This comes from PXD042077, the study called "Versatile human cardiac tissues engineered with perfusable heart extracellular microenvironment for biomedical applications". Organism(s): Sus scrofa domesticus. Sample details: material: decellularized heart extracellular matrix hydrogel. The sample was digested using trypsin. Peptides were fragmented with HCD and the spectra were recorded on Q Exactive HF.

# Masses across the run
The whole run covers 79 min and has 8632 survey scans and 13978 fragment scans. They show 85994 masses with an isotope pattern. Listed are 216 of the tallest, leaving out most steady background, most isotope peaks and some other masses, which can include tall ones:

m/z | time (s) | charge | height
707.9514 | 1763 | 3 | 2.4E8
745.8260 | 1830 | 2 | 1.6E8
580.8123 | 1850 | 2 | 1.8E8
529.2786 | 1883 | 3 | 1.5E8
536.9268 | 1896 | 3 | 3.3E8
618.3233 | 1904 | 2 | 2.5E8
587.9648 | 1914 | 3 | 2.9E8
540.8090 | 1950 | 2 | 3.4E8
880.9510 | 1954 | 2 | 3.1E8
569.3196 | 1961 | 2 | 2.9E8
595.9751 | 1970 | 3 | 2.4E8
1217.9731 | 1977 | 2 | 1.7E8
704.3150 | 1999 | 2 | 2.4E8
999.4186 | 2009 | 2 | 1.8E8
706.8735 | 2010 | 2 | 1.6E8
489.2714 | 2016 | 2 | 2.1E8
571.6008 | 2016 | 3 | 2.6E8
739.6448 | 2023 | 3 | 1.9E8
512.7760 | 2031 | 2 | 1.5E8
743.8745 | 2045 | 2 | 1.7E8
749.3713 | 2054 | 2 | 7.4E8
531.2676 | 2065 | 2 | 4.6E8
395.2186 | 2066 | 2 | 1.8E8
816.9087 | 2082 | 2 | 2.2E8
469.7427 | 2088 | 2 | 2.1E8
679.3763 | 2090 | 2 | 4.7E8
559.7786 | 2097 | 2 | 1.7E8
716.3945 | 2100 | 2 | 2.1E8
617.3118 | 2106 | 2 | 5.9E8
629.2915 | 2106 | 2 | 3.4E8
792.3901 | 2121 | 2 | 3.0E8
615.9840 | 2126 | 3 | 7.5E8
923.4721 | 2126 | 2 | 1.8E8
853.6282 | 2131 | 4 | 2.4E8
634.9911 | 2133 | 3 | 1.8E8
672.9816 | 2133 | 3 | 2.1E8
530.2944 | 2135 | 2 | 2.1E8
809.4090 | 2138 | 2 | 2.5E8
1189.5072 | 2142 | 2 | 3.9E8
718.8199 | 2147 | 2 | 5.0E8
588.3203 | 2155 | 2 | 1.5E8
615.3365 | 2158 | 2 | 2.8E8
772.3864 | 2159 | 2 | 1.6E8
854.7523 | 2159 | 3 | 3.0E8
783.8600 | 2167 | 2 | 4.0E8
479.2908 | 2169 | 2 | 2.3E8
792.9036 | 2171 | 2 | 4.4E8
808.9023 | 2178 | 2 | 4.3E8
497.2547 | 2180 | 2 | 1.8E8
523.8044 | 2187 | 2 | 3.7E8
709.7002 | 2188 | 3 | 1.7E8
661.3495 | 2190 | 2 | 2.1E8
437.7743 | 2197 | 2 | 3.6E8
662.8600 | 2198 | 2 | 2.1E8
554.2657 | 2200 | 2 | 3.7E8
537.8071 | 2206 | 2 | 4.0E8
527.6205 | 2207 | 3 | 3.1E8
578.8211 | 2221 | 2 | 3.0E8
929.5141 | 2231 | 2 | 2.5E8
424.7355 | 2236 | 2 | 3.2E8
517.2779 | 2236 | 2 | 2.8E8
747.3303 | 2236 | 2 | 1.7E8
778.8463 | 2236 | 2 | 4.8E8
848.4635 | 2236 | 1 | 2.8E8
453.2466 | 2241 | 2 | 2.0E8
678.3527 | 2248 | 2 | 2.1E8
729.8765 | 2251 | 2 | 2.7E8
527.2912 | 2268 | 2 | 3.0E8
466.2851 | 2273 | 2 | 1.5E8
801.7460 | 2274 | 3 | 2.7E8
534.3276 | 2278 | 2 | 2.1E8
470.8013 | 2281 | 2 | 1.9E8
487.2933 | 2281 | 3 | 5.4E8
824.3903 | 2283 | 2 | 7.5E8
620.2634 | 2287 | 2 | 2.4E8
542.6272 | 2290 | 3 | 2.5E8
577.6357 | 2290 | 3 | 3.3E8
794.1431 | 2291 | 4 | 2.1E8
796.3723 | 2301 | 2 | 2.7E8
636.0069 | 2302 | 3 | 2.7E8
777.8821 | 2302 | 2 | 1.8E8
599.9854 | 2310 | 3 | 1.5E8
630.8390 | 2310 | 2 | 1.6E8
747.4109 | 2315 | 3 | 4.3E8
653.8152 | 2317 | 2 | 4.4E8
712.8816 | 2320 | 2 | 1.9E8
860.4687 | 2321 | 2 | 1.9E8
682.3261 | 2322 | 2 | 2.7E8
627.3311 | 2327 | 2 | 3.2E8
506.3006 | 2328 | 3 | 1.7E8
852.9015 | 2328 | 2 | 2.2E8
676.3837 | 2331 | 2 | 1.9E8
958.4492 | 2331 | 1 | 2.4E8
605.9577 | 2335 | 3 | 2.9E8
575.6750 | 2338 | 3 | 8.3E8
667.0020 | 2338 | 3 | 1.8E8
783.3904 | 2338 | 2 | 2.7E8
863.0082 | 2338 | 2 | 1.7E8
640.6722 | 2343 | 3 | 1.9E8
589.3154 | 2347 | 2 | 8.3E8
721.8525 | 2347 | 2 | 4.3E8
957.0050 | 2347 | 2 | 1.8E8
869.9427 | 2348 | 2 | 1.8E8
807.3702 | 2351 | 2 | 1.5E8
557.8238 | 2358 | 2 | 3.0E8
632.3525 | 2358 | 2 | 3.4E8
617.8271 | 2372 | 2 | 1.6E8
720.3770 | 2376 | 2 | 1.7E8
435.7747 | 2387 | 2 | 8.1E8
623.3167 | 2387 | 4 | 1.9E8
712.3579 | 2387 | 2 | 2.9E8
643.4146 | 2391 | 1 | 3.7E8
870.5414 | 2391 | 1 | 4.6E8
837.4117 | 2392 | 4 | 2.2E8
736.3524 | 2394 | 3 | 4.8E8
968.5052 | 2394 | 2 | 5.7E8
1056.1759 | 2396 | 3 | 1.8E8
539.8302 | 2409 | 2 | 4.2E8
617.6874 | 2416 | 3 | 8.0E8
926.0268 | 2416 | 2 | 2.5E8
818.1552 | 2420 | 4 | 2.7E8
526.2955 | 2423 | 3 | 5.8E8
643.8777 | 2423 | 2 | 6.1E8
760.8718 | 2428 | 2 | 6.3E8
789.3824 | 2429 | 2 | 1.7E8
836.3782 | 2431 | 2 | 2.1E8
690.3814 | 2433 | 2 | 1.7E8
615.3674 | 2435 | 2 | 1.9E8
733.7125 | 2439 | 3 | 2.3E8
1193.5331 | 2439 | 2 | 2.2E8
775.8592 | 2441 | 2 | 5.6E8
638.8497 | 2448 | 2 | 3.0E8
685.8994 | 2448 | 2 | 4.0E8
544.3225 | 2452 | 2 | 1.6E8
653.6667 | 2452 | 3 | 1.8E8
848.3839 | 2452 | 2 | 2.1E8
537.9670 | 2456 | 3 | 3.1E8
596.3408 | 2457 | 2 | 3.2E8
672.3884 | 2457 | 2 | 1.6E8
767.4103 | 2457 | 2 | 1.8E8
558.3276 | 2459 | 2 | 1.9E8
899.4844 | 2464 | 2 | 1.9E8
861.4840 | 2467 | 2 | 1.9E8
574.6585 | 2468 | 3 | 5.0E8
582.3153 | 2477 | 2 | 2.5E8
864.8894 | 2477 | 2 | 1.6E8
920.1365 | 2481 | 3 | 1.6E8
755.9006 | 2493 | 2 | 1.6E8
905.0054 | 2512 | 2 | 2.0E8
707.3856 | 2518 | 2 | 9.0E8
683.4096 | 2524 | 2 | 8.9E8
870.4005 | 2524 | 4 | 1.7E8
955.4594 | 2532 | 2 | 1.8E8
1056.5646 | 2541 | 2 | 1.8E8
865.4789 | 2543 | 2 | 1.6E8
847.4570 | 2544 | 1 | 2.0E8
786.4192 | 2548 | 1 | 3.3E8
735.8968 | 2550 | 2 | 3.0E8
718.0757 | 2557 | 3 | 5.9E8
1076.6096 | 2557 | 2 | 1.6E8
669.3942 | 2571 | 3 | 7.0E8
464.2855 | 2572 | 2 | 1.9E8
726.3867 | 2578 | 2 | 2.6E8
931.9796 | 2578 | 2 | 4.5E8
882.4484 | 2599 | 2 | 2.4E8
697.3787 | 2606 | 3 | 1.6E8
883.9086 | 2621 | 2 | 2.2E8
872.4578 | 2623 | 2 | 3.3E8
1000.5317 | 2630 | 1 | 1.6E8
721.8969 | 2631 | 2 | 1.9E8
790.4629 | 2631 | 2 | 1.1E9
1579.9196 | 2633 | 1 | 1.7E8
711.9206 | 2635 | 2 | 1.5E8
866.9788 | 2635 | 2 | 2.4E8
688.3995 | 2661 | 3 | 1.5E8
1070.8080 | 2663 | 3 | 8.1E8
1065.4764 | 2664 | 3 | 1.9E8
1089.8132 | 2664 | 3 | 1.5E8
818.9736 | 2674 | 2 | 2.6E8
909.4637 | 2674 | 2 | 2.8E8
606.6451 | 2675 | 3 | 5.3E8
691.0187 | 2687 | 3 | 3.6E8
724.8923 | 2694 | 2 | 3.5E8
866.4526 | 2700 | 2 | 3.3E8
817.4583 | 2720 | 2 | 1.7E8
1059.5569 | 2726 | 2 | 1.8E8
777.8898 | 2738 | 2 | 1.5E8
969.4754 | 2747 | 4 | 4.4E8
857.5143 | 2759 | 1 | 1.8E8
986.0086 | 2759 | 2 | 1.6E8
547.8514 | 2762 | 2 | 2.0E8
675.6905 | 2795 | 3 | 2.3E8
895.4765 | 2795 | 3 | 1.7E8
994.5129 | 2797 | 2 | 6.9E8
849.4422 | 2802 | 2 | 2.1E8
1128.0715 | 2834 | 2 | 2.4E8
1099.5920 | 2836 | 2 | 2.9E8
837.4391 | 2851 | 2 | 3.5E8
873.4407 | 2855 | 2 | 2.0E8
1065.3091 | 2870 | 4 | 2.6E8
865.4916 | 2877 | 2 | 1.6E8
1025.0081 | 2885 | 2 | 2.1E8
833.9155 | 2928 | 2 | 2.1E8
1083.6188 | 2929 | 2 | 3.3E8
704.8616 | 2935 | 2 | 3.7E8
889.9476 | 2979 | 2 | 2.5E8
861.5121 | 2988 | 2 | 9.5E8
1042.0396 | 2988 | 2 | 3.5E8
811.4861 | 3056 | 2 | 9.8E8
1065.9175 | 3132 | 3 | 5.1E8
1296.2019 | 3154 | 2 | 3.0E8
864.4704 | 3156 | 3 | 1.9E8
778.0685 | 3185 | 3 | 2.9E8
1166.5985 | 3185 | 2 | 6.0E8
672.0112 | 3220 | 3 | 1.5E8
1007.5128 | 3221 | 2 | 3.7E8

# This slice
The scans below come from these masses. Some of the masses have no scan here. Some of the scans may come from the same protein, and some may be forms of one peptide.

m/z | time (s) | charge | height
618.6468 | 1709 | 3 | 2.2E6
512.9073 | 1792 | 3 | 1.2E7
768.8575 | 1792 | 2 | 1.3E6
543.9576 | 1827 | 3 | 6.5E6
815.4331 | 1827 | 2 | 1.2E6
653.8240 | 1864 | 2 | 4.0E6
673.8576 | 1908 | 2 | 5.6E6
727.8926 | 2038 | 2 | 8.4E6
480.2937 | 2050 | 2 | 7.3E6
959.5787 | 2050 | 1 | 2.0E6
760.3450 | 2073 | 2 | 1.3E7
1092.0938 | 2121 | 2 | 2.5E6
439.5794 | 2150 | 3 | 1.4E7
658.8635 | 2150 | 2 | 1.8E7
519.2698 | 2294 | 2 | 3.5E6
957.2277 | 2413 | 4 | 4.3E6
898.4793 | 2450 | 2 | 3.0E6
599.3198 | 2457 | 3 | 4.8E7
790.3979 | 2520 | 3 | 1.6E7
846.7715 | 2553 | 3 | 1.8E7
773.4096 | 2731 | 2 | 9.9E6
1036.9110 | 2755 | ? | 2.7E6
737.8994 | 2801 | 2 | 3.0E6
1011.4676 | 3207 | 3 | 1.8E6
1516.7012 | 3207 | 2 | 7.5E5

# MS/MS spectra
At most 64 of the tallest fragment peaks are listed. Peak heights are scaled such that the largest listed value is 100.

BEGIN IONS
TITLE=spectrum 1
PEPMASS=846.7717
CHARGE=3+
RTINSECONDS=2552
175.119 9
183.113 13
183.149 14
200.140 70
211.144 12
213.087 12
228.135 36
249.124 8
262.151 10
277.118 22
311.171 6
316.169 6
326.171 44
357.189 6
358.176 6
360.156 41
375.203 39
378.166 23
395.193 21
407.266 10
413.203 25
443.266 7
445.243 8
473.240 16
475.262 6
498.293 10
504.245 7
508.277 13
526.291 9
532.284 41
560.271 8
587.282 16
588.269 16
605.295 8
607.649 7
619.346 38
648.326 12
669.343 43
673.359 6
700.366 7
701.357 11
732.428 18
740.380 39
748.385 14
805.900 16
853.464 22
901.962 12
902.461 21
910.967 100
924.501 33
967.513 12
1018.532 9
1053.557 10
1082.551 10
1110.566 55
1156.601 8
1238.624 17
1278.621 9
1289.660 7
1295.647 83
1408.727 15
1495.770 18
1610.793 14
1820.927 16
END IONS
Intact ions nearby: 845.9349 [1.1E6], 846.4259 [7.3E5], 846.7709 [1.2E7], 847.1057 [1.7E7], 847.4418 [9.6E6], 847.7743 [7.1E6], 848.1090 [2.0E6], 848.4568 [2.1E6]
Peak labels: y1 +R = 175.119; y2 +S = 262.151; y4 +NV = 475.262; y5 +G = 532.284; y6 +H = 669.343; y7 +A = 740.380; y8 +L = 853.464; y9 +A = 924.501; y11 +GE = 1110.566; y12 +Q = 1238.624; y13 +G = 1295.647; y13^2 = 648.326; y14 +I = 1408.727; y15 +S = 1495.770; y15^2 = 748.385; y16 +D = 1610.793; y16^2 = 805.900; y18 +PL = 1820.927; y18^2 = 910.967; y19^2 +L = 967.513; y21^2 +ET = 1082.551; b2 +NL = 228.135; b3 +F = 375.203; b4 +E = 504.245; b5 +T = 605.295; y6-18^2 = 326.171; y13-17 = 1278.621; y18-18^2 = 901.962; y18-17^2 = 902.461; b3-18 = 357.189; b3-17 = 358.176; b5-18 = 587.282; b5-17 = 588.269; b6-18 = 700.366; b6-17 = 701.357; a2 = 200.140; internal LP-28 = 183.149; internal LP = 211.144; internal FE-28 = 249.124; internal FE = 277.118; internal FET-18 = 360.156; internal FET = 378.166; internal PLDS = 413.203; internal PLDSI = 526.291
Shortlist:
- NLFETLPLDSIGQGEALAHGNVSR (99%)
Source protein: Xin actin binding repeat containing 1 (XIRP1, A0A8D1GT57)

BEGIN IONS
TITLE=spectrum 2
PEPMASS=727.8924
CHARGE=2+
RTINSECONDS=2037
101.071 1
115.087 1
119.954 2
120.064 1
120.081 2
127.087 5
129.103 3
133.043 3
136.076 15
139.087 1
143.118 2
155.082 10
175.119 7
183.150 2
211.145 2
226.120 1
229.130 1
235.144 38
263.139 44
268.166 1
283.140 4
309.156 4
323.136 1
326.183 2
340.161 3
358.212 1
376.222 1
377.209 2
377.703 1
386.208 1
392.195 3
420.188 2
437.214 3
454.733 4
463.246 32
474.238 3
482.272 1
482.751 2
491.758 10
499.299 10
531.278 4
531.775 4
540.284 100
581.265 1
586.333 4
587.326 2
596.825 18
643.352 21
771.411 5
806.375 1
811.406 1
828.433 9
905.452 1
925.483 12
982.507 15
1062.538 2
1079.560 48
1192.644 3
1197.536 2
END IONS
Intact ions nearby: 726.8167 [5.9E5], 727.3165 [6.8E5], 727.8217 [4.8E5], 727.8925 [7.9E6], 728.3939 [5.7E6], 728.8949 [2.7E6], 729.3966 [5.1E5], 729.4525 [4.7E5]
Peak labels: y1 +R = 175.119; y4 +PQV = 499.299; y5 +S = 586.333; y6 +G = 643.352; y7 +Q = 771.411; y7^2 = 386.208; y8 +G = 828.433; y9 +P = 925.483; y9^2 = 463.246; y10 +G = 982.507; y10^2 = 491.758; y11 +P = 1079.560; y11^2 = 540.284; y12 +L = 1192.644; y12^2 = 596.825; b2 +YV = 263.139; b3 +L = 376.222; y4-17 = 482.272; y8-17 = 811.406; y9-17^2 = 454.733; y10-18^2 = 482.751; y11-17 = 1062.538; y11-18^2 = 531.278; y11-17^2 = 531.775; b3-18 = 358.212; a2 = 235.144; internal PG-28 = 127.087; internal PG = 155.082; internal LP-28 = 183.150; internal LP = 211.145; internal PQ = 226.120; internal LPG = 268.166; internal PGQ = 283.140; internal PGPG = 309.156; internal GPGQ = 340.161; internal PGPGQ = 437.214; imm. Q = 101.071; imm. Y = 136.076
Shortlist:
- YVLPGPGQGSPQVR (99%)
Source protein: Xin actin binding repeat containing 1 (XIRP1, A0A8D1GT57)

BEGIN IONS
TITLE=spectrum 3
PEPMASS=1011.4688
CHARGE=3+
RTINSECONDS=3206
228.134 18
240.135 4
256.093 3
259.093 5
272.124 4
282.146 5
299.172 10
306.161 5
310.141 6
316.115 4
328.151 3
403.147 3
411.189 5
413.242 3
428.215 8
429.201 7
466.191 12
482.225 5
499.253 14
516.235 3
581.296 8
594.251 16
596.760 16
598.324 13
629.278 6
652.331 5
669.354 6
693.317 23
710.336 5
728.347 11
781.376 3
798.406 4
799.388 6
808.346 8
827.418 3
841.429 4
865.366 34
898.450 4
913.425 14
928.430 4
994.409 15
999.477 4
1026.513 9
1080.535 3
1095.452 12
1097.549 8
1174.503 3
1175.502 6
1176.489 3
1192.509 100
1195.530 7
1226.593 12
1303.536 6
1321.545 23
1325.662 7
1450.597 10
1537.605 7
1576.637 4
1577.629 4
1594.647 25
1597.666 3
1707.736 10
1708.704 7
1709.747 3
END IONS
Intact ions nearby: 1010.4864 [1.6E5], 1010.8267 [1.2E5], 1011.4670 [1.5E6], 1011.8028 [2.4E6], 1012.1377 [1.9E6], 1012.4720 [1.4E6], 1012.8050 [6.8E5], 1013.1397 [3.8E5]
Peak labels: y2 +MR = 306.161; y3 +C(+57.02) = 466.191; y4 +Q = 594.251; y5 +V = 693.317; y6 +D = 808.346; y7 +G = 865.366; y8 +E = 994.409; y9 +T = 1095.452; y10 +P = 1192.509; y10^2 = 596.760; y11 +E = 1321.545; y12 +E = 1450.597; y14 +GS = 1594.647; y15 +L = 1707.736; b2 +NL = 228.134; b3 +A = 299.172; b4 +E = 428.215; b5 +A = 499.253; b6 +V = 598.324; b7 +A = 669.354; b8 +E = 798.406; b9 +D = 913.425; b10 +L = 1026.513; b11 +A = 1097.549; b12 +E = 1226.593; b13 +V = 1325.662; y10-18 = 1174.503; y11-18 = 1303.536; y14-18 = 1576.637; y14-17 = 1577.629; b3-17 = 282.146; b4-17 = 411.189; b5-17 = 482.225; b6-17 = 581.296; b7-17 = 652.331; b8-17 = 781.376; internal EE = 259.093; internal AEA = 272.124; internal EPT-18 = 310.141; internal AED = 316.115; internal EPT = 328.151; internal GSEE = 403.147; internal LAEV = 413.242; internal AEDL = 429.201
Shortlist:
- NLAEAVAEDLAEVLGSEEPTEGDVQC(+57.02)MR (99%)
Source protein: Xin actin binding repeat containing 1 (XIRP1, A0A8D1GT57)

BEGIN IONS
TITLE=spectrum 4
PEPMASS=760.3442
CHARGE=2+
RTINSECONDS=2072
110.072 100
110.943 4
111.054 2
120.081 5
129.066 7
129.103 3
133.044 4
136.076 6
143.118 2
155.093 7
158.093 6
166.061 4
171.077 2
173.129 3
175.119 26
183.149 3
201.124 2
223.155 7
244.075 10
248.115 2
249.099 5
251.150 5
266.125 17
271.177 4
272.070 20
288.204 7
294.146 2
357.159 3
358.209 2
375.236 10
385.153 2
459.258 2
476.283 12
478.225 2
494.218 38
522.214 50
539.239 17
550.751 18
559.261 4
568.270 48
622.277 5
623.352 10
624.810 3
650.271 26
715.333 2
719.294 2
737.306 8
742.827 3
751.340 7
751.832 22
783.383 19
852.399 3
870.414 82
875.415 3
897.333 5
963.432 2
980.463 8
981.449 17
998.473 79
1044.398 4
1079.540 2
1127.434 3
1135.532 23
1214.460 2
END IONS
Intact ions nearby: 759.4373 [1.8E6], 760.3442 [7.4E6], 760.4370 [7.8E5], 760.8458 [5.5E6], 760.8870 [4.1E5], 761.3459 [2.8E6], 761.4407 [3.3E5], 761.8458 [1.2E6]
Peak labels: y1 +R = 175.119; y2 +L = 288.204; y3 +S = 375.236; y4 +T = 476.283; y5 +F = 623.352; y6 +C(+57.02) = 783.383; y7 +S = 870.414; y8 +Q = 998.473; y9 +H = 1135.532; y9^2 = 568.270; y10^2 +I = 624.810; b2 +(-17.03)-QC(+57.02) = 272.070; b3 +I = 385.153; b4 +H = 522.214; b5 +Q = 650.271; b6 +S = 737.306; b7 +C(+57.02) = 897.333; b8 +F = 1044.398; y1-17 = 158.093; y2-17 = 271.177; y3-17 = 358.209; y4-17 = 459.258; y7-18 = 852.399; y8-18 = 980.463; y8-17 = 981.449; y9-18^2 = 559.261; b6-18 = 719.294; b9-18 = 1127.434; a2 = 244.075; a3 = 357.159; a4 = 494.218; a5 = 622.277; precursor-18^2 = 751.340; precursor-17^2 = 751.832; internal SL-28 = 173.129; internal SL = 201.124; internal IH-28 = 223.155; internal IH = 251.150; internal HQ = 266.125; internal C(+57.02)IHQ = 539.239; imm. H = 110.072; imm. F = 120.081; imm. C(cam) = 133.044
Shortlist:
- (-17.03)-QC(+57.02)IHQSC(+57.02)FTSLR (99%)
Source protein: Microfibril associated protein 5 (MFAP5, A0A8D0WIR8)

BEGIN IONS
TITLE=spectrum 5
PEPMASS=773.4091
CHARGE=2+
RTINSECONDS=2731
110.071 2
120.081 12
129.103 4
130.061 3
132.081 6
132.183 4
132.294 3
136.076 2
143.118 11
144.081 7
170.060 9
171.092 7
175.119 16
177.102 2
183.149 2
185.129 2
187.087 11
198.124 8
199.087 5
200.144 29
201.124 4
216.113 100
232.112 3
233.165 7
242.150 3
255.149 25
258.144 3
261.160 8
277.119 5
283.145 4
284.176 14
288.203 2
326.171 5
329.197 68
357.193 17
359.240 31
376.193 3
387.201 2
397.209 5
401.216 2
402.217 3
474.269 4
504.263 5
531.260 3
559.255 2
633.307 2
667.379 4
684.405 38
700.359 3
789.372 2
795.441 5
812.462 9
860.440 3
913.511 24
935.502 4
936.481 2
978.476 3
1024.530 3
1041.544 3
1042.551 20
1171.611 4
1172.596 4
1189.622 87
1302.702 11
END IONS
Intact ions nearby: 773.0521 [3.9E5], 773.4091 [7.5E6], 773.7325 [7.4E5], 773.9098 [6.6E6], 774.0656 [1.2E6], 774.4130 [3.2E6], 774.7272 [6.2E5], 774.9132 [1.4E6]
Peak labels: y1 +R = 175.119; y2 +I = 288.203; y3 +A = 359.240; y4 +D = 474.269; y6 +PL = 684.405; y7 +Q = 812.462; y8 +T = 913.511; y9 +E = 1042.551; y10 +F = 1189.622; y11 +I = 1302.702; b2 +(+57.02)-WI = 357.193; b3 +F = 504.263; b4 +E = 633.307; y6-17 = 667.379; y7-17 = 795.441; y10-18 = 1171.611; y10-17 = 1172.596; a1 = 216.113; a2 = 329.197; internal AI = 185.129; internal IF-28 = 233.165; internal IF = 261.160; internal FE = 277.119; internal PLD = 326.171; internal PLDA = 397.209; imm. F = 120.081
Shortlist:
- (+57.02)-WIFETQPLDAIR (80%)
Source protein: Xin actin binding repeat containing 1 (XIRP1, A0A8D1GT57), if the peptide is right

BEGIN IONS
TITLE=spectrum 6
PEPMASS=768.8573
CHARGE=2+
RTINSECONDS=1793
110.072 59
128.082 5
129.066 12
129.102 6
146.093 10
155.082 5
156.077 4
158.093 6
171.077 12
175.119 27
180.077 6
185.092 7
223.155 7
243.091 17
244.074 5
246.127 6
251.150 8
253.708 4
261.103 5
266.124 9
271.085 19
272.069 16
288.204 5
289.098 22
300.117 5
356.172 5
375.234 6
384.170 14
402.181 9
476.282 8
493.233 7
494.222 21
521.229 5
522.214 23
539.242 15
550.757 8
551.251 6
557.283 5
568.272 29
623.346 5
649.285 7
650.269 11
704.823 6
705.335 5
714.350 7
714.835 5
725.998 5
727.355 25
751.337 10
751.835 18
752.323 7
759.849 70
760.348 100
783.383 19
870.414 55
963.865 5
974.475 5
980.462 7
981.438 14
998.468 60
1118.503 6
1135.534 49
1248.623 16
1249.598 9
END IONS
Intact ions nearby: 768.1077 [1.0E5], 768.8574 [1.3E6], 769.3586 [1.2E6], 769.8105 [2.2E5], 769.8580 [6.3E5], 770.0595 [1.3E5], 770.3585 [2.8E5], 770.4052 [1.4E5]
Compared with scan 4, the neutral mass is about 17.03 Da heavier. Shared peaks include scan 4's y3, y4, y5, y6, y7, y8, y9 and y9^2. Shifted by that mass: scan 4's b2 to 289.098, b3 to 402.181, b4 to 539.242.
Peak labels: y1 +R = 175.119; y2 +L = 288.204; y3 +S = 375.234; y4 +T = 476.282; y5 +F = 623.346; y6 +C(+57.02) = 783.383; y7 +S = 870.414; y8 +Q = 998.468; y9 +H = 1135.534; y9^2 = 568.272; y10 +I = 1248.623; y11^2 +C(+57.02) = 704.823; b2 +QC(+57.02) = 289.098; b3 +I = 402.181; b4 +H = 539.242; y1-17 = 158.093; y8-18 = 980.462; y8-17 = 981.438; y9-17 = 1118.503; b2-18 = 271.085; b2-17 = 272.069; b3-18 = 384.170; b4-18 = 521.229; b4-17 = 522.214; b5-18 = 649.285; b5-17 = 650.269; a2 = 261.103; precursor-18^2 = 759.849; precursor-17^2 = 760.348; internal IH-28 = 223.155; internal IH = 251.150; internal HQ = 266.124; imm. H = 110.072
Shortlist:
- QC(+57.02)IHQSC(+57.02)FTSLR (99%)
Source protein: Microfibril associated protein 5 (MFAP5, A0A8D0WIR8)

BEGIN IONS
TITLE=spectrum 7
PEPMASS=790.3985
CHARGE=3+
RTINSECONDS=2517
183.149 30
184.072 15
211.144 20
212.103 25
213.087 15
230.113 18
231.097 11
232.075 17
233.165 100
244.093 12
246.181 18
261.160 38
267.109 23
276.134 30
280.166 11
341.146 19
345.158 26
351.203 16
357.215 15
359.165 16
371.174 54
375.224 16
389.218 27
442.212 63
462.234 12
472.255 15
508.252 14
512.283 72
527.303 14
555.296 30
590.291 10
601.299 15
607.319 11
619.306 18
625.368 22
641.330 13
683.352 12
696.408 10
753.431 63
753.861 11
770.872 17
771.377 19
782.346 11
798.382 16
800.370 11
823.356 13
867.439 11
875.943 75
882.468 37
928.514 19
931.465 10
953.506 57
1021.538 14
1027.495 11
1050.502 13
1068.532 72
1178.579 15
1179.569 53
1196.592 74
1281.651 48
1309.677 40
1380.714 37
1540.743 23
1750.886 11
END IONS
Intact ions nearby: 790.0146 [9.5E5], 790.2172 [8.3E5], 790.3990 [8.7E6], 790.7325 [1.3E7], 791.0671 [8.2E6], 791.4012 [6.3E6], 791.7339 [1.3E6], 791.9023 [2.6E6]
Peak labels: y2 +VK = 246.181; y3 +E = 375.224; y4 +H = 512.283; y5 +I = 625.368; y6 +A = 696.408; y7 +G = 753.431; y8 +E = 882.468; y9 +A = 953.506; y10 +D = 1068.532; y11 +Q = 1196.592; y12 +I = 1309.677; y13 +A = 1380.714; y14 +C(+57.02) = 1540.743; y14^2 = 770.872; y16 +PL = 1750.886; y16^2 = 875.943; b2 +LF = 261.160; b3 +Q = 389.218; b5 +TE = 619.306; y3-18 = 357.215; y11-18 = 1178.579; y11-17 = 1179.569; y11-17^2 = 590.291; y16-17^2 = 867.439; y17-18^2 = 931.465; b4-18 = 472.255; b5-18 = 601.299; a2 = 233.165; internal PL-28 = 183.149; internal PL = 211.144; internal QT-18 = 212.103; internal TE-18 = 213.087; internal QT = 230.113; internal TE = 231.097; internal C(+57.02)A = 232.075; internal QD = 244.093; internal HE = 267.109; internal FQ = 276.134; internal LC(+57.02)A = 345.158; internal PLC(+57.02) = 371.174; internal PLC(+57.02)A = 442.212; internal PLC(+57.02)AI = 555.296; internal PLC(+57.02)AIQ = 683.352; y14^2+i = 771.377
Shortlist:
- LFQTEPLC(+57.02)AIQDAEGAIHEVK (99%)
Source protein: Xin actin binding repeat containing 1 (XIRP1, A0A8D1GT57)

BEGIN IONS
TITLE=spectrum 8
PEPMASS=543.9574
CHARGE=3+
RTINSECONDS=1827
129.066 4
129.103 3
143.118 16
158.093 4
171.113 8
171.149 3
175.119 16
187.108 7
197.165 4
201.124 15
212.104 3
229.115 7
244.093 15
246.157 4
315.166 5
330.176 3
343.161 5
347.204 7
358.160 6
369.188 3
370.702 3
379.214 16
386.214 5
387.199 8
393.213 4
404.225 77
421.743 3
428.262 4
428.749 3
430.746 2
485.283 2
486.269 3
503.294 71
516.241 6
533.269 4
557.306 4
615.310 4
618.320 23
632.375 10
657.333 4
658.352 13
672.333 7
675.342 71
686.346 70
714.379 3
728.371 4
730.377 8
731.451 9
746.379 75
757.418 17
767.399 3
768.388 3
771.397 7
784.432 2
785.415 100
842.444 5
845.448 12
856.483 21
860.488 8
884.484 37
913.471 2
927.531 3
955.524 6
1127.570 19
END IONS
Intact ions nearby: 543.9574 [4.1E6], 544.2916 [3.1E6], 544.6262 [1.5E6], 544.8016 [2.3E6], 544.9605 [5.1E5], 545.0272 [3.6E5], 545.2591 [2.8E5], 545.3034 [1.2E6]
Peak labels: y1 +R = 175.119; y2 +A = 246.157; y3 +T = 347.204; y4 +G = 404.225; y5 +V = 503.294; y6 +D = 618.320; y7 +G = 675.342; y8 +A = 746.379; y9 +V = 845.448; y14^2 = 730.377; b2 +GI = 171.113; b4 +TR = 428.262; b5 +E = 557.306; b6 +E = 686.346; b7 +V = 785.415; b7^2 = 393.213; b8 +V = 884.484; b9 +A = 955.524; b11 +GD = 1127.570; b15^2 = 728.371; y1-17 = 158.093; y3-17 = 330.176; y4-18 = 386.214; y4-17 = 387.199; y5-18 = 485.283; y5-17 = 486.269; y7-18 = 657.333; b7-18 = 767.399; b7-17 = 768.388; a2 = 143.118; a6 = 658.352; a7 = 757.418; a8 = 856.483; a9 = 927.531; internal AG = 129.066; internal AGD = 244.093; internal VAGD = 343.161; internal EEV = 358.160; internal TREE = 516.241
Shortlist:
- GITREEVVAGDVGTAR (99%)
Source protein: Xin actin binding repeat containing 1 (XIRP1, A0A8D1GT57)

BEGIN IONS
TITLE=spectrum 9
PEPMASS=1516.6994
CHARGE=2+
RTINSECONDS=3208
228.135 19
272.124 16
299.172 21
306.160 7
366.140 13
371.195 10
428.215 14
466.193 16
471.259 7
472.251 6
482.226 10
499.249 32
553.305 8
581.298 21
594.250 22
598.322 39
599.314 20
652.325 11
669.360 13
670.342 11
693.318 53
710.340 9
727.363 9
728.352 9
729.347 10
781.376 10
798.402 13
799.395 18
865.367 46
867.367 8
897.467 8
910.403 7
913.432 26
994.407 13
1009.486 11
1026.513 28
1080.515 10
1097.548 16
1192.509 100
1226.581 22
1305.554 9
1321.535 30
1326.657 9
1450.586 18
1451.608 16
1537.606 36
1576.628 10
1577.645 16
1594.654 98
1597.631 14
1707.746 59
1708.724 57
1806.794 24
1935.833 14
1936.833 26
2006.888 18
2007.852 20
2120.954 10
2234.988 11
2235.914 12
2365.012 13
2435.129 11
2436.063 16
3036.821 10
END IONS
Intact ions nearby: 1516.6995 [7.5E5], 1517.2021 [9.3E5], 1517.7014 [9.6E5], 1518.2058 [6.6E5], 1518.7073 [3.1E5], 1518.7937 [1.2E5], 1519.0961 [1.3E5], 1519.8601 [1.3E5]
Same neutral mass as scan 3, in a different charge state and at about the same time. Recurring here: scan 3's y5, y7, y8, y10, y11, y12, y14 and y15.
Peak labels: y2 +MR = 306.160; y3 +C(+57.02) = 466.193; y4 +Q = 594.250; y5 +V = 693.318; y7 +GD = 865.367; y8 +E = 994.407; y10 +PT = 1192.509; y11 +E = 1321.535; y12 +E = 1450.586; y14 +GS = 1594.654; y15 +L = 1707.746; y16 +V = 1806.794; y17 +E = 1935.833; y18 +A = 2006.888; y20 +DL = 2234.988; b2 +NL = 228.135; b3 +A = 299.172; b4 +E = 428.215; b5 +A = 499.249; b6 +V = 598.322; b7 +A = 669.360; b8 +E = 798.402; b9 +D = 913.432; b10 +L = 1026.513; b11 +A = 1097.548; b12 +E = 1226.581; y14-18 = 1576.628; y14-17 = 1577.645; b5-17 = 482.226; b6-17 = 581.298; b7-17 = 652.325; b8-17 = 781.376; b10-17 = 1009.486; b11-17 = 1080.515; a5 = 471.259; internal AEA = 272.124; internal AEAV = 371.195; y17+i = 1936.833
Shortlist:
- NLAEAVAEDLAEVLGSEEPTEGDVQC(+57.02)MR (99%)
Source protein: Xin actin binding repeat containing 1 (XIRP1, A0A8D1GT57)

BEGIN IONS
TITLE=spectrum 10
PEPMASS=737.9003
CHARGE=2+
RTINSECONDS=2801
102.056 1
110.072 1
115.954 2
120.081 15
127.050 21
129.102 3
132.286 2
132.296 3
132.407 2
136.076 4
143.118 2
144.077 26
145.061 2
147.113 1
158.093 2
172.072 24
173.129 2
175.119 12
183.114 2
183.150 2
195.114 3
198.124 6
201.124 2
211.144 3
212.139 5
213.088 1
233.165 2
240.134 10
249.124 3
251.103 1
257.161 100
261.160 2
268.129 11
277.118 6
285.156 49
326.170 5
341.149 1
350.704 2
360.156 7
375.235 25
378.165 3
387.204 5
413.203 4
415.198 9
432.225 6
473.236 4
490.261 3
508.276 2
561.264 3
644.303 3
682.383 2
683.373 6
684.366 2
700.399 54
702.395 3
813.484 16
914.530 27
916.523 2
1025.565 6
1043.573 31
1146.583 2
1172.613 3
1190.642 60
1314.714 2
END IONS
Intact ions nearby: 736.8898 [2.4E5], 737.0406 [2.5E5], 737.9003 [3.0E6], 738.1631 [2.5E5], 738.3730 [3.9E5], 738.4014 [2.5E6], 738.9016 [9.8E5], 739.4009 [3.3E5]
Peak labels: y1 +R = 175.119; y3 +SI = 375.235; y4 +D = 490.261; y6 +PL = 700.399; y6^2 = 350.704; y7 +L = 813.484; y8 +T = 914.530; y9 +E = 1043.573; y10 +F = 1190.642; b1 +(+57.02)-N = 172.072; b2 +L = 285.156; b3 +F = 432.225; b4 +E = 561.264; y1-17 = 158.093; y4-17 = 473.236; y6-18 = 682.383; y6-17 = 683.373; y9-18 = 1025.565; b2-17 = 268.129; b3-17 = 415.198; b5-18 = 644.303; a1 = 144.077; a2 = 257.161; internal SI-28 = 173.129; internal SI-18 = 183.114; internal LP-28 = 183.150; internal SI = 201.124; internal LP = 211.144; internal LF-28 = 233.165; internal FE-28 = 249.124; internal LF = 261.160; internal FE = 277.118; internal PLD = 326.170; internal FET-18 = 360.156; internal FET = 378.165; internal PLDS = 413.203; imm. E = 102.056; imm. F = 120.081
Shortlist:
- (+57.02)-NLFETLPLDSIR (85%)
Source protein: a variant or close relative of Xin actin binding repeat containing 1 (XIRP1, A0A8D1GT57)

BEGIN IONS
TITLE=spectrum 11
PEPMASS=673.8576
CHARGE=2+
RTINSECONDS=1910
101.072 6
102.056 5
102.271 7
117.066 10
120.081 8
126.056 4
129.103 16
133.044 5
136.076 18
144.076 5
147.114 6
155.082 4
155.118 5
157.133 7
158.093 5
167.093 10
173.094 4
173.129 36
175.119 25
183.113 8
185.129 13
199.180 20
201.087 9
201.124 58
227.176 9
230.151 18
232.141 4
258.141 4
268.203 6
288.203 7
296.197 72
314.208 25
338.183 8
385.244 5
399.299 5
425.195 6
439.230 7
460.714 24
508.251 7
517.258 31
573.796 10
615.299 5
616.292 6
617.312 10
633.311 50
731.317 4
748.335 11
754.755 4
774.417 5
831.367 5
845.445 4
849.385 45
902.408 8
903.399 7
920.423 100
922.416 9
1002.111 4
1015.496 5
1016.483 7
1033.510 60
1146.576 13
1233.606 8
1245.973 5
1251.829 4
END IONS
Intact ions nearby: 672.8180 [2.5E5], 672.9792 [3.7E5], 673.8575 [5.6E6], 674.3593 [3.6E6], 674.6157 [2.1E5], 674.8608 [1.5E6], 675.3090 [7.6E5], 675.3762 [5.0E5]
Peak labels: none
Shortlist: none found

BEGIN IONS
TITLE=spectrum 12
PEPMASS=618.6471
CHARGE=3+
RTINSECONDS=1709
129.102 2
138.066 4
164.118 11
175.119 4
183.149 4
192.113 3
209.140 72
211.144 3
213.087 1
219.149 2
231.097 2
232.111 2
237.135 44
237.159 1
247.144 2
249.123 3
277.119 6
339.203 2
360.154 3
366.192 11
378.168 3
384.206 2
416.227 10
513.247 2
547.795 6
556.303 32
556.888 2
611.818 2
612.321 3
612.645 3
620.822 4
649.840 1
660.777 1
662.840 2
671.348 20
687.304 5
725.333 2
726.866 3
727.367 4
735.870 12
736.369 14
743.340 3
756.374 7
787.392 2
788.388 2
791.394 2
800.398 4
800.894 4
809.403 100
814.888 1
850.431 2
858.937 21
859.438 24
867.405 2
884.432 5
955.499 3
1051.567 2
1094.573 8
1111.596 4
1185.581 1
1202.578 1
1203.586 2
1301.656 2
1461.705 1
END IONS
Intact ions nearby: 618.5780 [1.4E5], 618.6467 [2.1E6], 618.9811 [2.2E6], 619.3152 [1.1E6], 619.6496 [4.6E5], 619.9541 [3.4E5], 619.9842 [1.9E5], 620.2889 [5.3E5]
Peak labels: y1 +R = 175.119; y4 +PSG = 416.227; y11 = 1111.596; y11^2 = 556.303; y12^2 +E = 620.822; y13^2 +T = 671.348; y14^2 +E = 735.870; y15^2 +F = 809.403; y16^2 +V = 858.937; b2 +HV = 237.135; b3 +F = 384.206; b4 +E = 513.247; b6 +TE = 743.340; y6-17 = 612.321; y8-17 = 756.374; y9-17 = 884.432; y11-17 = 1094.573; y11-17^2 = 547.795; y12-18^2 = 611.818; y13-17^2 = 662.840; y14-18^2 = 726.866; y15-18^2 = 800.398; y15-17^2 = 800.894; y16-17^2 = 850.431; b3-18 = 366.192; b6-18 = 725.333; a2 = 209.140; precursor-18^3 = 612.645; internal PL-28 = 183.149; internal PL = 211.144; internal ET-18 = 213.087; internal VF-28 = 219.149; internal ET = 231.097; internal VF = 247.144; internal FE-28 = 249.123; internal FE = 277.119; internal PLQ = 339.203; internal FET-18 = 360.154; internal FET = 378.168; y14-18^2+i = 727.367; y14^2+i = 736.369; y16^2+i = 859.438
Shortlist:
- HVFETEPLQGSGRPSGR (99%)
Source protein: Xin actin binding repeat containing 1 (XIRP1, A0A8D1GT57)

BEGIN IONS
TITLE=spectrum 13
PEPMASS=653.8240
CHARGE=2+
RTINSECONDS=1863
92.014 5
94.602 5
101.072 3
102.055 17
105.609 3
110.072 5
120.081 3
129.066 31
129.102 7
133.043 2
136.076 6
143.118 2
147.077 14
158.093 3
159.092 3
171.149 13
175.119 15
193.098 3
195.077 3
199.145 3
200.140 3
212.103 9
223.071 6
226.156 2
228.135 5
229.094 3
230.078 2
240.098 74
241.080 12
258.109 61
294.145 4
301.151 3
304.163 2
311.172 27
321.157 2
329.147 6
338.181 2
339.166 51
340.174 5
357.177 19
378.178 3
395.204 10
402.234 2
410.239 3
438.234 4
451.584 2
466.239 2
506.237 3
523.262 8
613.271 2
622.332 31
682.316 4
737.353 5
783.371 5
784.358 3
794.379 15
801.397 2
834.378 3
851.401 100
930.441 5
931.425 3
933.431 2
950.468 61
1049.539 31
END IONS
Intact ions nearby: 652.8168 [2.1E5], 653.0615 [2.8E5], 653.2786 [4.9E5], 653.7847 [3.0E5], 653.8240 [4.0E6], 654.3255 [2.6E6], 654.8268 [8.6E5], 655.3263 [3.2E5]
Peak labels: y1 +R = 175.119; y2 +Y = 338.181; y3 +G = 395.204; y4 +Q = 523.262; y5 +V = 622.332; y6 +D = 737.353; y7 +G = 794.379; y8 +G = 851.401; y9 +V = 950.468; y10 +V = 1049.539; b2 +EQ = 258.109; b3 +V = 357.177; y1-17 = 158.093; y2-17 = 321.157; y3-17 = 378.178; y4-17 = 506.237; y8-17 = 834.378; b2-18 = 240.098; b2-17 = 241.080; b3-18 = 339.166; b4-18 = 438.234; a1 = 102.055; internal VV-28 = 171.149; internal VV = 199.145; internal QV-28 = 200.140; internal QV = 228.135; internal GGD = 230.078; internal VGGD = 329.147; imm. Q = 101.072; imm. Y = 136.076
Shortlist:
- EQVVGGDVQGYR (99%)
Source protein: Xin actin binding repeat containing 1 (XIRP1, A0A8D1GT57)

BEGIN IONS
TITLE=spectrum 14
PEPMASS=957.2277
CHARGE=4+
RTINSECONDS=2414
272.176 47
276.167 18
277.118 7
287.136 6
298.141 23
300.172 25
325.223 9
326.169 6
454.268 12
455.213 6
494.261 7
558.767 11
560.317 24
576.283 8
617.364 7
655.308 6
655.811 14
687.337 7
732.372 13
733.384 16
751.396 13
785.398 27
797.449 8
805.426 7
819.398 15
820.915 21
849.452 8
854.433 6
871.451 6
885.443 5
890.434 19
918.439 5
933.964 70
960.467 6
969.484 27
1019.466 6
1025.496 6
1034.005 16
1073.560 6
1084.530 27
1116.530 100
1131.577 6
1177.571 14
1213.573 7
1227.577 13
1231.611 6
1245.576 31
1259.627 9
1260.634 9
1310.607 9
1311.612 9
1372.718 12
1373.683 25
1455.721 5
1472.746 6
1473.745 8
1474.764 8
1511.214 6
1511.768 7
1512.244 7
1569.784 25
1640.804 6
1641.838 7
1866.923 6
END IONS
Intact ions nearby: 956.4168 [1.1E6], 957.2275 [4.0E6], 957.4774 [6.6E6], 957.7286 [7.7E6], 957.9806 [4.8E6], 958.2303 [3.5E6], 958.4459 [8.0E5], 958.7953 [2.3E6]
Peak labels: y2 +TR = 276.167; y5 +VQG = 560.317; y8 +SGD = 819.398; y9 +A = 890.434; y11 +PE = 1116.530; y11^2 = 558.767; y12 +E = 1245.576; y13^2 +K = 687.337; y14 +V = 1472.746; y15 +P = 1569.784; y15^2 = 785.398; y16^2 +A = 820.915; y17^2 +E = 885.443; y18 +P = 1866.923; y18^2 = 933.964; y19^2 +A = 969.484; y20^2 +E = 1034.005; y21^2 +T = 1084.530; b2 +WL = 300.172; b4 +FE = 576.283; b6 +TK = 805.426; b10 = 1259.627; b11 +L = 1372.718; y14-17 = 1455.721; y20-17^2 = 1025.496; b15-18^2 = 871.451; a2 = 272.176; internal FE = 277.118; internal TGQ = 287.136; internal EAP = 298.141; internal PVK = 325.223; internal PLD = 326.169; internal KPLD = 454.268; internal PLDE = 455.213; internal PEAPV = 494.261; b10+i = 1260.634; y14+i = 1473.745
Shortlist:
- WLFETKPLDELTGQTEAPEAPVKEPEASGDVQGTR (99%)
Source protein: Xin actin binding repeat containing 1 (XIRP1, A0A8D1GT57)

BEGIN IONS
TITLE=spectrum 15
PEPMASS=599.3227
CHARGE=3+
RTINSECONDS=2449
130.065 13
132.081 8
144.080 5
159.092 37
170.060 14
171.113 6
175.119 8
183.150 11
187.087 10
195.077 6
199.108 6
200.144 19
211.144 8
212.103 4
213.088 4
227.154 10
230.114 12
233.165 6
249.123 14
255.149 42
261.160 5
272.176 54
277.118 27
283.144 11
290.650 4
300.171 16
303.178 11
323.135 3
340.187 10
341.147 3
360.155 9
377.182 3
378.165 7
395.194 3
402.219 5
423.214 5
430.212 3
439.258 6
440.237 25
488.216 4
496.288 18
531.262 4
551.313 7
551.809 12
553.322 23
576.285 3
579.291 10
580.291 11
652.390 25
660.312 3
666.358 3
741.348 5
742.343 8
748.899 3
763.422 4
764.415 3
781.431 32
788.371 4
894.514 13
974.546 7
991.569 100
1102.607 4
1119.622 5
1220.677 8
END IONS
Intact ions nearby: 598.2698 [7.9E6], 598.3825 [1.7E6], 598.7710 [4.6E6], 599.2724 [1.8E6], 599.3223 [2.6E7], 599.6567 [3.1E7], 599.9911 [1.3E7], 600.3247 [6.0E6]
Peak labels: y1 +R = 175.119; y2 +Q = 303.178; y3 +H = 440.237; y4 +I = 553.322; y5 +V = 652.390; y6 +E = 781.431; y7 +L = 894.514; y8 +P = 991.569; y8^2 = 496.288; y9 +Q = 1119.622; y10 +T = 1220.677; y12^2 +FE = 748.899; b2 +WL = 300.171; b4 +FE = 576.285; y3-17 = 423.214; y6-18 = 763.422; y8-17 = 974.546; y9-17 = 1102.607; y9-18^2 = 551.313; y9-17^2 = 551.809; y11-18^2 = 666.358; a2 = 272.176; internal PL-28 = 183.150; internal PL = 211.144; internal TQ-18 = 212.103; internal TQ = 230.114; internal LF-28 = 233.165; internal FE-28 = 249.123; internal LF = 261.160; internal FE = 277.118; internal PLE = 340.187; internal FET-18 = 360.155; internal FET = 378.165; internal PLEV = 439.258; imm. W = 159.092
Shortlist:
- WLFETQPLEVIHQR (99%)
Source protein: Xin actin binding repeat containing 1 (XIRP1, A0A8D1GT57)

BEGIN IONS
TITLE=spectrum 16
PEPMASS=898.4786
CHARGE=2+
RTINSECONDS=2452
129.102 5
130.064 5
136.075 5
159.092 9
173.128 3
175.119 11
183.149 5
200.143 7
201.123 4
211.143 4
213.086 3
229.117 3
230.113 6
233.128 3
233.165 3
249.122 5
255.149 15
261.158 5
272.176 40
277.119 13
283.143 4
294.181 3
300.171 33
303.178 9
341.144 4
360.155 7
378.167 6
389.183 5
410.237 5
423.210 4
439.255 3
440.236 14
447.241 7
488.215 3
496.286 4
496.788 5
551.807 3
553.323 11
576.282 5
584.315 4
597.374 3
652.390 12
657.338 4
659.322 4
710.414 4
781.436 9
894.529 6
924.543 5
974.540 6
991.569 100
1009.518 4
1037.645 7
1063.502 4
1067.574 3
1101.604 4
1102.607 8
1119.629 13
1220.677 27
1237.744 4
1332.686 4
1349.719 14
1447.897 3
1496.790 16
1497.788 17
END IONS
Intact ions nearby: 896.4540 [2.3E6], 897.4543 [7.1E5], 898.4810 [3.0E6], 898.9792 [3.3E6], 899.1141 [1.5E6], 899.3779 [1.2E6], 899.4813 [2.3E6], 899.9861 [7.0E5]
The same neutral mass as scan 15, at another charge and at about the same time. Recurring here: that scan's y3, y4, y5, y6, y8, y8^2, y9 and y10.
Peak labels: y1 +R = 175.119; y2 +Q = 303.178; y3 +H = 440.236; y4 +I = 553.323; y5 +V = 652.390; y6 +E = 781.436; y8 +PL = 991.569; y8^2 = 496.286; y9 +Q = 1119.629; y10 +T = 1220.677; y11 +E = 1349.719; y12 +F = 1496.790; b2 +WL = 300.171; b3 +F = 447.241; b4 +E = 576.282; y3-17 = 423.210; y8-17 = 974.540; y9-17 = 1102.607; y9-17^2 = 551.807; y11-17 = 1332.686; b5-18 = 659.322; a2 = 272.176; internal PL-28 = 183.149; internal EV-28 = 201.123; internal PL = 211.143; internal EV = 229.117; internal TQ = 230.113; internal LF-28 = 233.165; internal FE-28 = 249.122; internal LF = 261.158; internal FE = 277.119; internal FET-18 = 360.155; internal FET = 378.167; internal PLEV = 439.255; imm. W = 159.092; y8^2+i = 496.788; y12+i = 1497.788
Shortlist:
- WLFETQPLEVIHQR (99%)
Source protein: Xin actin binding repeat containing 1 (XIRP1, A0A8D1GT57)

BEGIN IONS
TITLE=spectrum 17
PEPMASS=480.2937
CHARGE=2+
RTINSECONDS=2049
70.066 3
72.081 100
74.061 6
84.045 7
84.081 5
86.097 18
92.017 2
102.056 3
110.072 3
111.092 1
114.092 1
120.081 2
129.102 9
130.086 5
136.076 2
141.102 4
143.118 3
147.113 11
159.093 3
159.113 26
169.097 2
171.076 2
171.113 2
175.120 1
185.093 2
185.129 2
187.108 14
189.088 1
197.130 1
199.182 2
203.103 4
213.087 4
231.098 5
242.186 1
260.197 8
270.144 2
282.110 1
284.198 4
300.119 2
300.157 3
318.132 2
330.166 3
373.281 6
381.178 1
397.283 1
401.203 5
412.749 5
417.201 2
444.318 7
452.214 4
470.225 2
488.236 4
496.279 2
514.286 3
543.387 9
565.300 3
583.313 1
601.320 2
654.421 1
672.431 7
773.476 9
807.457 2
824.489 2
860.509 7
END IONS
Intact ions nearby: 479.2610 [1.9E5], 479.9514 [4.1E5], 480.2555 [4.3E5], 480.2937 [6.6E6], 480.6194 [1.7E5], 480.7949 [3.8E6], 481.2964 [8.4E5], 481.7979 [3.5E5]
Peak labels: y1 +K = 147.113; y2 +L = 260.197; y3 +L = 373.281; y4 +A = 444.318; y5 +V = 543.387; y6 +E = 672.431; y7 +T = 773.476; y8 +S = 860.509; b2 +VS = 187.108; b4 +TE = 417.201; y1-18 = 129.102; y1-17 = 130.086; y2-18 = 242.186; y6-18 = 654.421; b2-18 = 169.097; b3-18 = 270.144; a2 = 159.113; internal VA-28 = 143.118; internal ST-18 = 171.076; internal VA = 171.113; internal AL = 185.129; internal ST = 189.088; internal TE-28 = 203.103; internal TE-18 = 213.087; internal TE = 231.098; internal VAL = 284.198; internal STE-18 = 300.119; internal EVA = 300.157; internal STE = 318.132; internal TEV = 330.166; internal VALL = 397.283; internal TEVA = 401.203; imm. V = 72.081; imm. T = 74.061; imm. E-18 = 84.045; imm. K-17 = 84.081; imm. L/I = 86.097; imm. E = 102.056
Shortlist:
- VSTEVALLK (99%)
Source protein: Xin actin binding repeat containing 1 (XIRP1, A0A8D1GT57)

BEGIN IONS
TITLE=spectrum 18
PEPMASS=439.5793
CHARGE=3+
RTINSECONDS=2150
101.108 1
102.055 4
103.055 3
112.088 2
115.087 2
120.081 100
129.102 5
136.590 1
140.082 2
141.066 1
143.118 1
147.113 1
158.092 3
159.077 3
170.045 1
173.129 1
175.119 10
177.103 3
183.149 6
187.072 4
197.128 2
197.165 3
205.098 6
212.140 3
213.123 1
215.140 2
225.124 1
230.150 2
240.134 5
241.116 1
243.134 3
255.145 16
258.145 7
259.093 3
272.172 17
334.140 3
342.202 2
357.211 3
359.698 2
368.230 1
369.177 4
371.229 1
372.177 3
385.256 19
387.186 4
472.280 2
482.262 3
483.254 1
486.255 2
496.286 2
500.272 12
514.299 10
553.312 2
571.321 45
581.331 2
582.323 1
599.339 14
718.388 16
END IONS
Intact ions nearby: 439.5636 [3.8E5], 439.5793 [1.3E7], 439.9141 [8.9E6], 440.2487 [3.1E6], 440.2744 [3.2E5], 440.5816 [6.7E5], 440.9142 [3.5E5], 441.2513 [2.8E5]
Peak labels: y1 +R = 175.119; y2 +P = 272.172; y2^2 = 136.590; y3 +L = 385.256; y4 +E = 514.299; y5 +G = 571.321; y6 +F = 718.388; y6^2 = 359.698; b2 +KE = 258.145; b3 +E = 387.186; b4 +L = 500.272; b5 +V = 599.339; y1-17 = 158.092; y2-17 = 255.145; y3-17 = 368.230; y4-18 = 496.286; y5-18 = 553.312; b2-18 = 240.134; b2-17 = 241.116; b3-18 = 369.177; b4-18 = 482.262; b5-18 = 581.331; a1 = 101.108; a2 = 230.150; a4 = 472.280; internal GE-28 = 159.077; internal FG-28 = 177.103; internal GE = 187.072; internal FG = 205.098; internal EL-28 = 215.140; internal EL-18 = 225.124; internal EL = 243.134; internal EE = 259.093; internal FGE = 334.140; internal ELV = 342.202; internal EEL = 372.177; imm. E = 102.055; imm. R-17 = 112.088; imm. F = 120.081
Shortlist:
- KEELVFGELPR (99%)
Source protein: Xin actin binding repeat containing 1 (XIRP1, A0A8D1GT57)

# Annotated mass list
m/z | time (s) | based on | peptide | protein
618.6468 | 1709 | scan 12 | HVFETEPLQGSGRPSGR | XIRP1
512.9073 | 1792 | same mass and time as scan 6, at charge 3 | QC(+57.02)IHQSC(+57.02)FTSLR | MFAP5
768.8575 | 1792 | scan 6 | QC(+57.02)IHQSC(+57.02)FTSLR | MFAP5
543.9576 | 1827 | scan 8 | GITREEVVAGDVGTAR | XIRP1
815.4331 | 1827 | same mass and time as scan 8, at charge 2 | GITREEVVAGDVGTAR | XIRP1
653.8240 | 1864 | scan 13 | EQVVGGDVQGYR | XIRP1
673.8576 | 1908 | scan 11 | unknown | -
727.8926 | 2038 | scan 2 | YVLPGPGQGSPQVR | XIRP1
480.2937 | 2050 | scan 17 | VSTEVALLK | XIRP1
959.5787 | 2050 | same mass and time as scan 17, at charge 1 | VSTEVALLK | XIRP1
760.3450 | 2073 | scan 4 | (-17.03)-QC(+57.02)IHQSC(+57.02)FTSLR | MFAP5
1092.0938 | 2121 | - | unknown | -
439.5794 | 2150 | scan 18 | KEELVFGELPR | XIRP1
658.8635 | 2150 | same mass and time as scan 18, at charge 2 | KEELVFGELPR | XIRP1
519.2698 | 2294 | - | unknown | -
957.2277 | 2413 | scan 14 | WLFETKPLDELTGQTEAPEAPVKEPEASGDVQGTR | XIRP1
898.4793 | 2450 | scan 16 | WLFETQPLEVIHQR | XIRP1
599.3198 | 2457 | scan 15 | WLFETQPLEVIHQR | XIRP1
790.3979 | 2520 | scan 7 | LFQTEPLC(+57.02)AIQDAEGAIHEVK | XIRP1
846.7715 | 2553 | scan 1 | NLFETLPLDSIGQGEALAHGNVSR | XIRP1
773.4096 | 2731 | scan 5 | (+57.02)-WIFETQPLDAIR (uncertain) | XIRP1, if the peptide is right
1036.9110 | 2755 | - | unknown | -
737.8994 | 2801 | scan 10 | (+57.02)-NLFETLPLDSIR | a variant or close relative of XIRP1
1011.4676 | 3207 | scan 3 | NLAEAVAEDLAEVLGSEEPTEGDVQC(+57.02)MR | XIRP1
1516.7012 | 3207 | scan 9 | NLAEAVAEDLAEVLGSEEPTEGDVQC(+57.02)MR | XIRP1

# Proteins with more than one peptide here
- Scans 1, 2, 3, 7, 8, 9, 10, 12, 13, 14, 15, 16, 17 and 18: 12 peptides of Xin actin binding repeat containing 1 (XIRP1, A0A8D1GT57) or of its close relatives. Scan 5 may belong here too.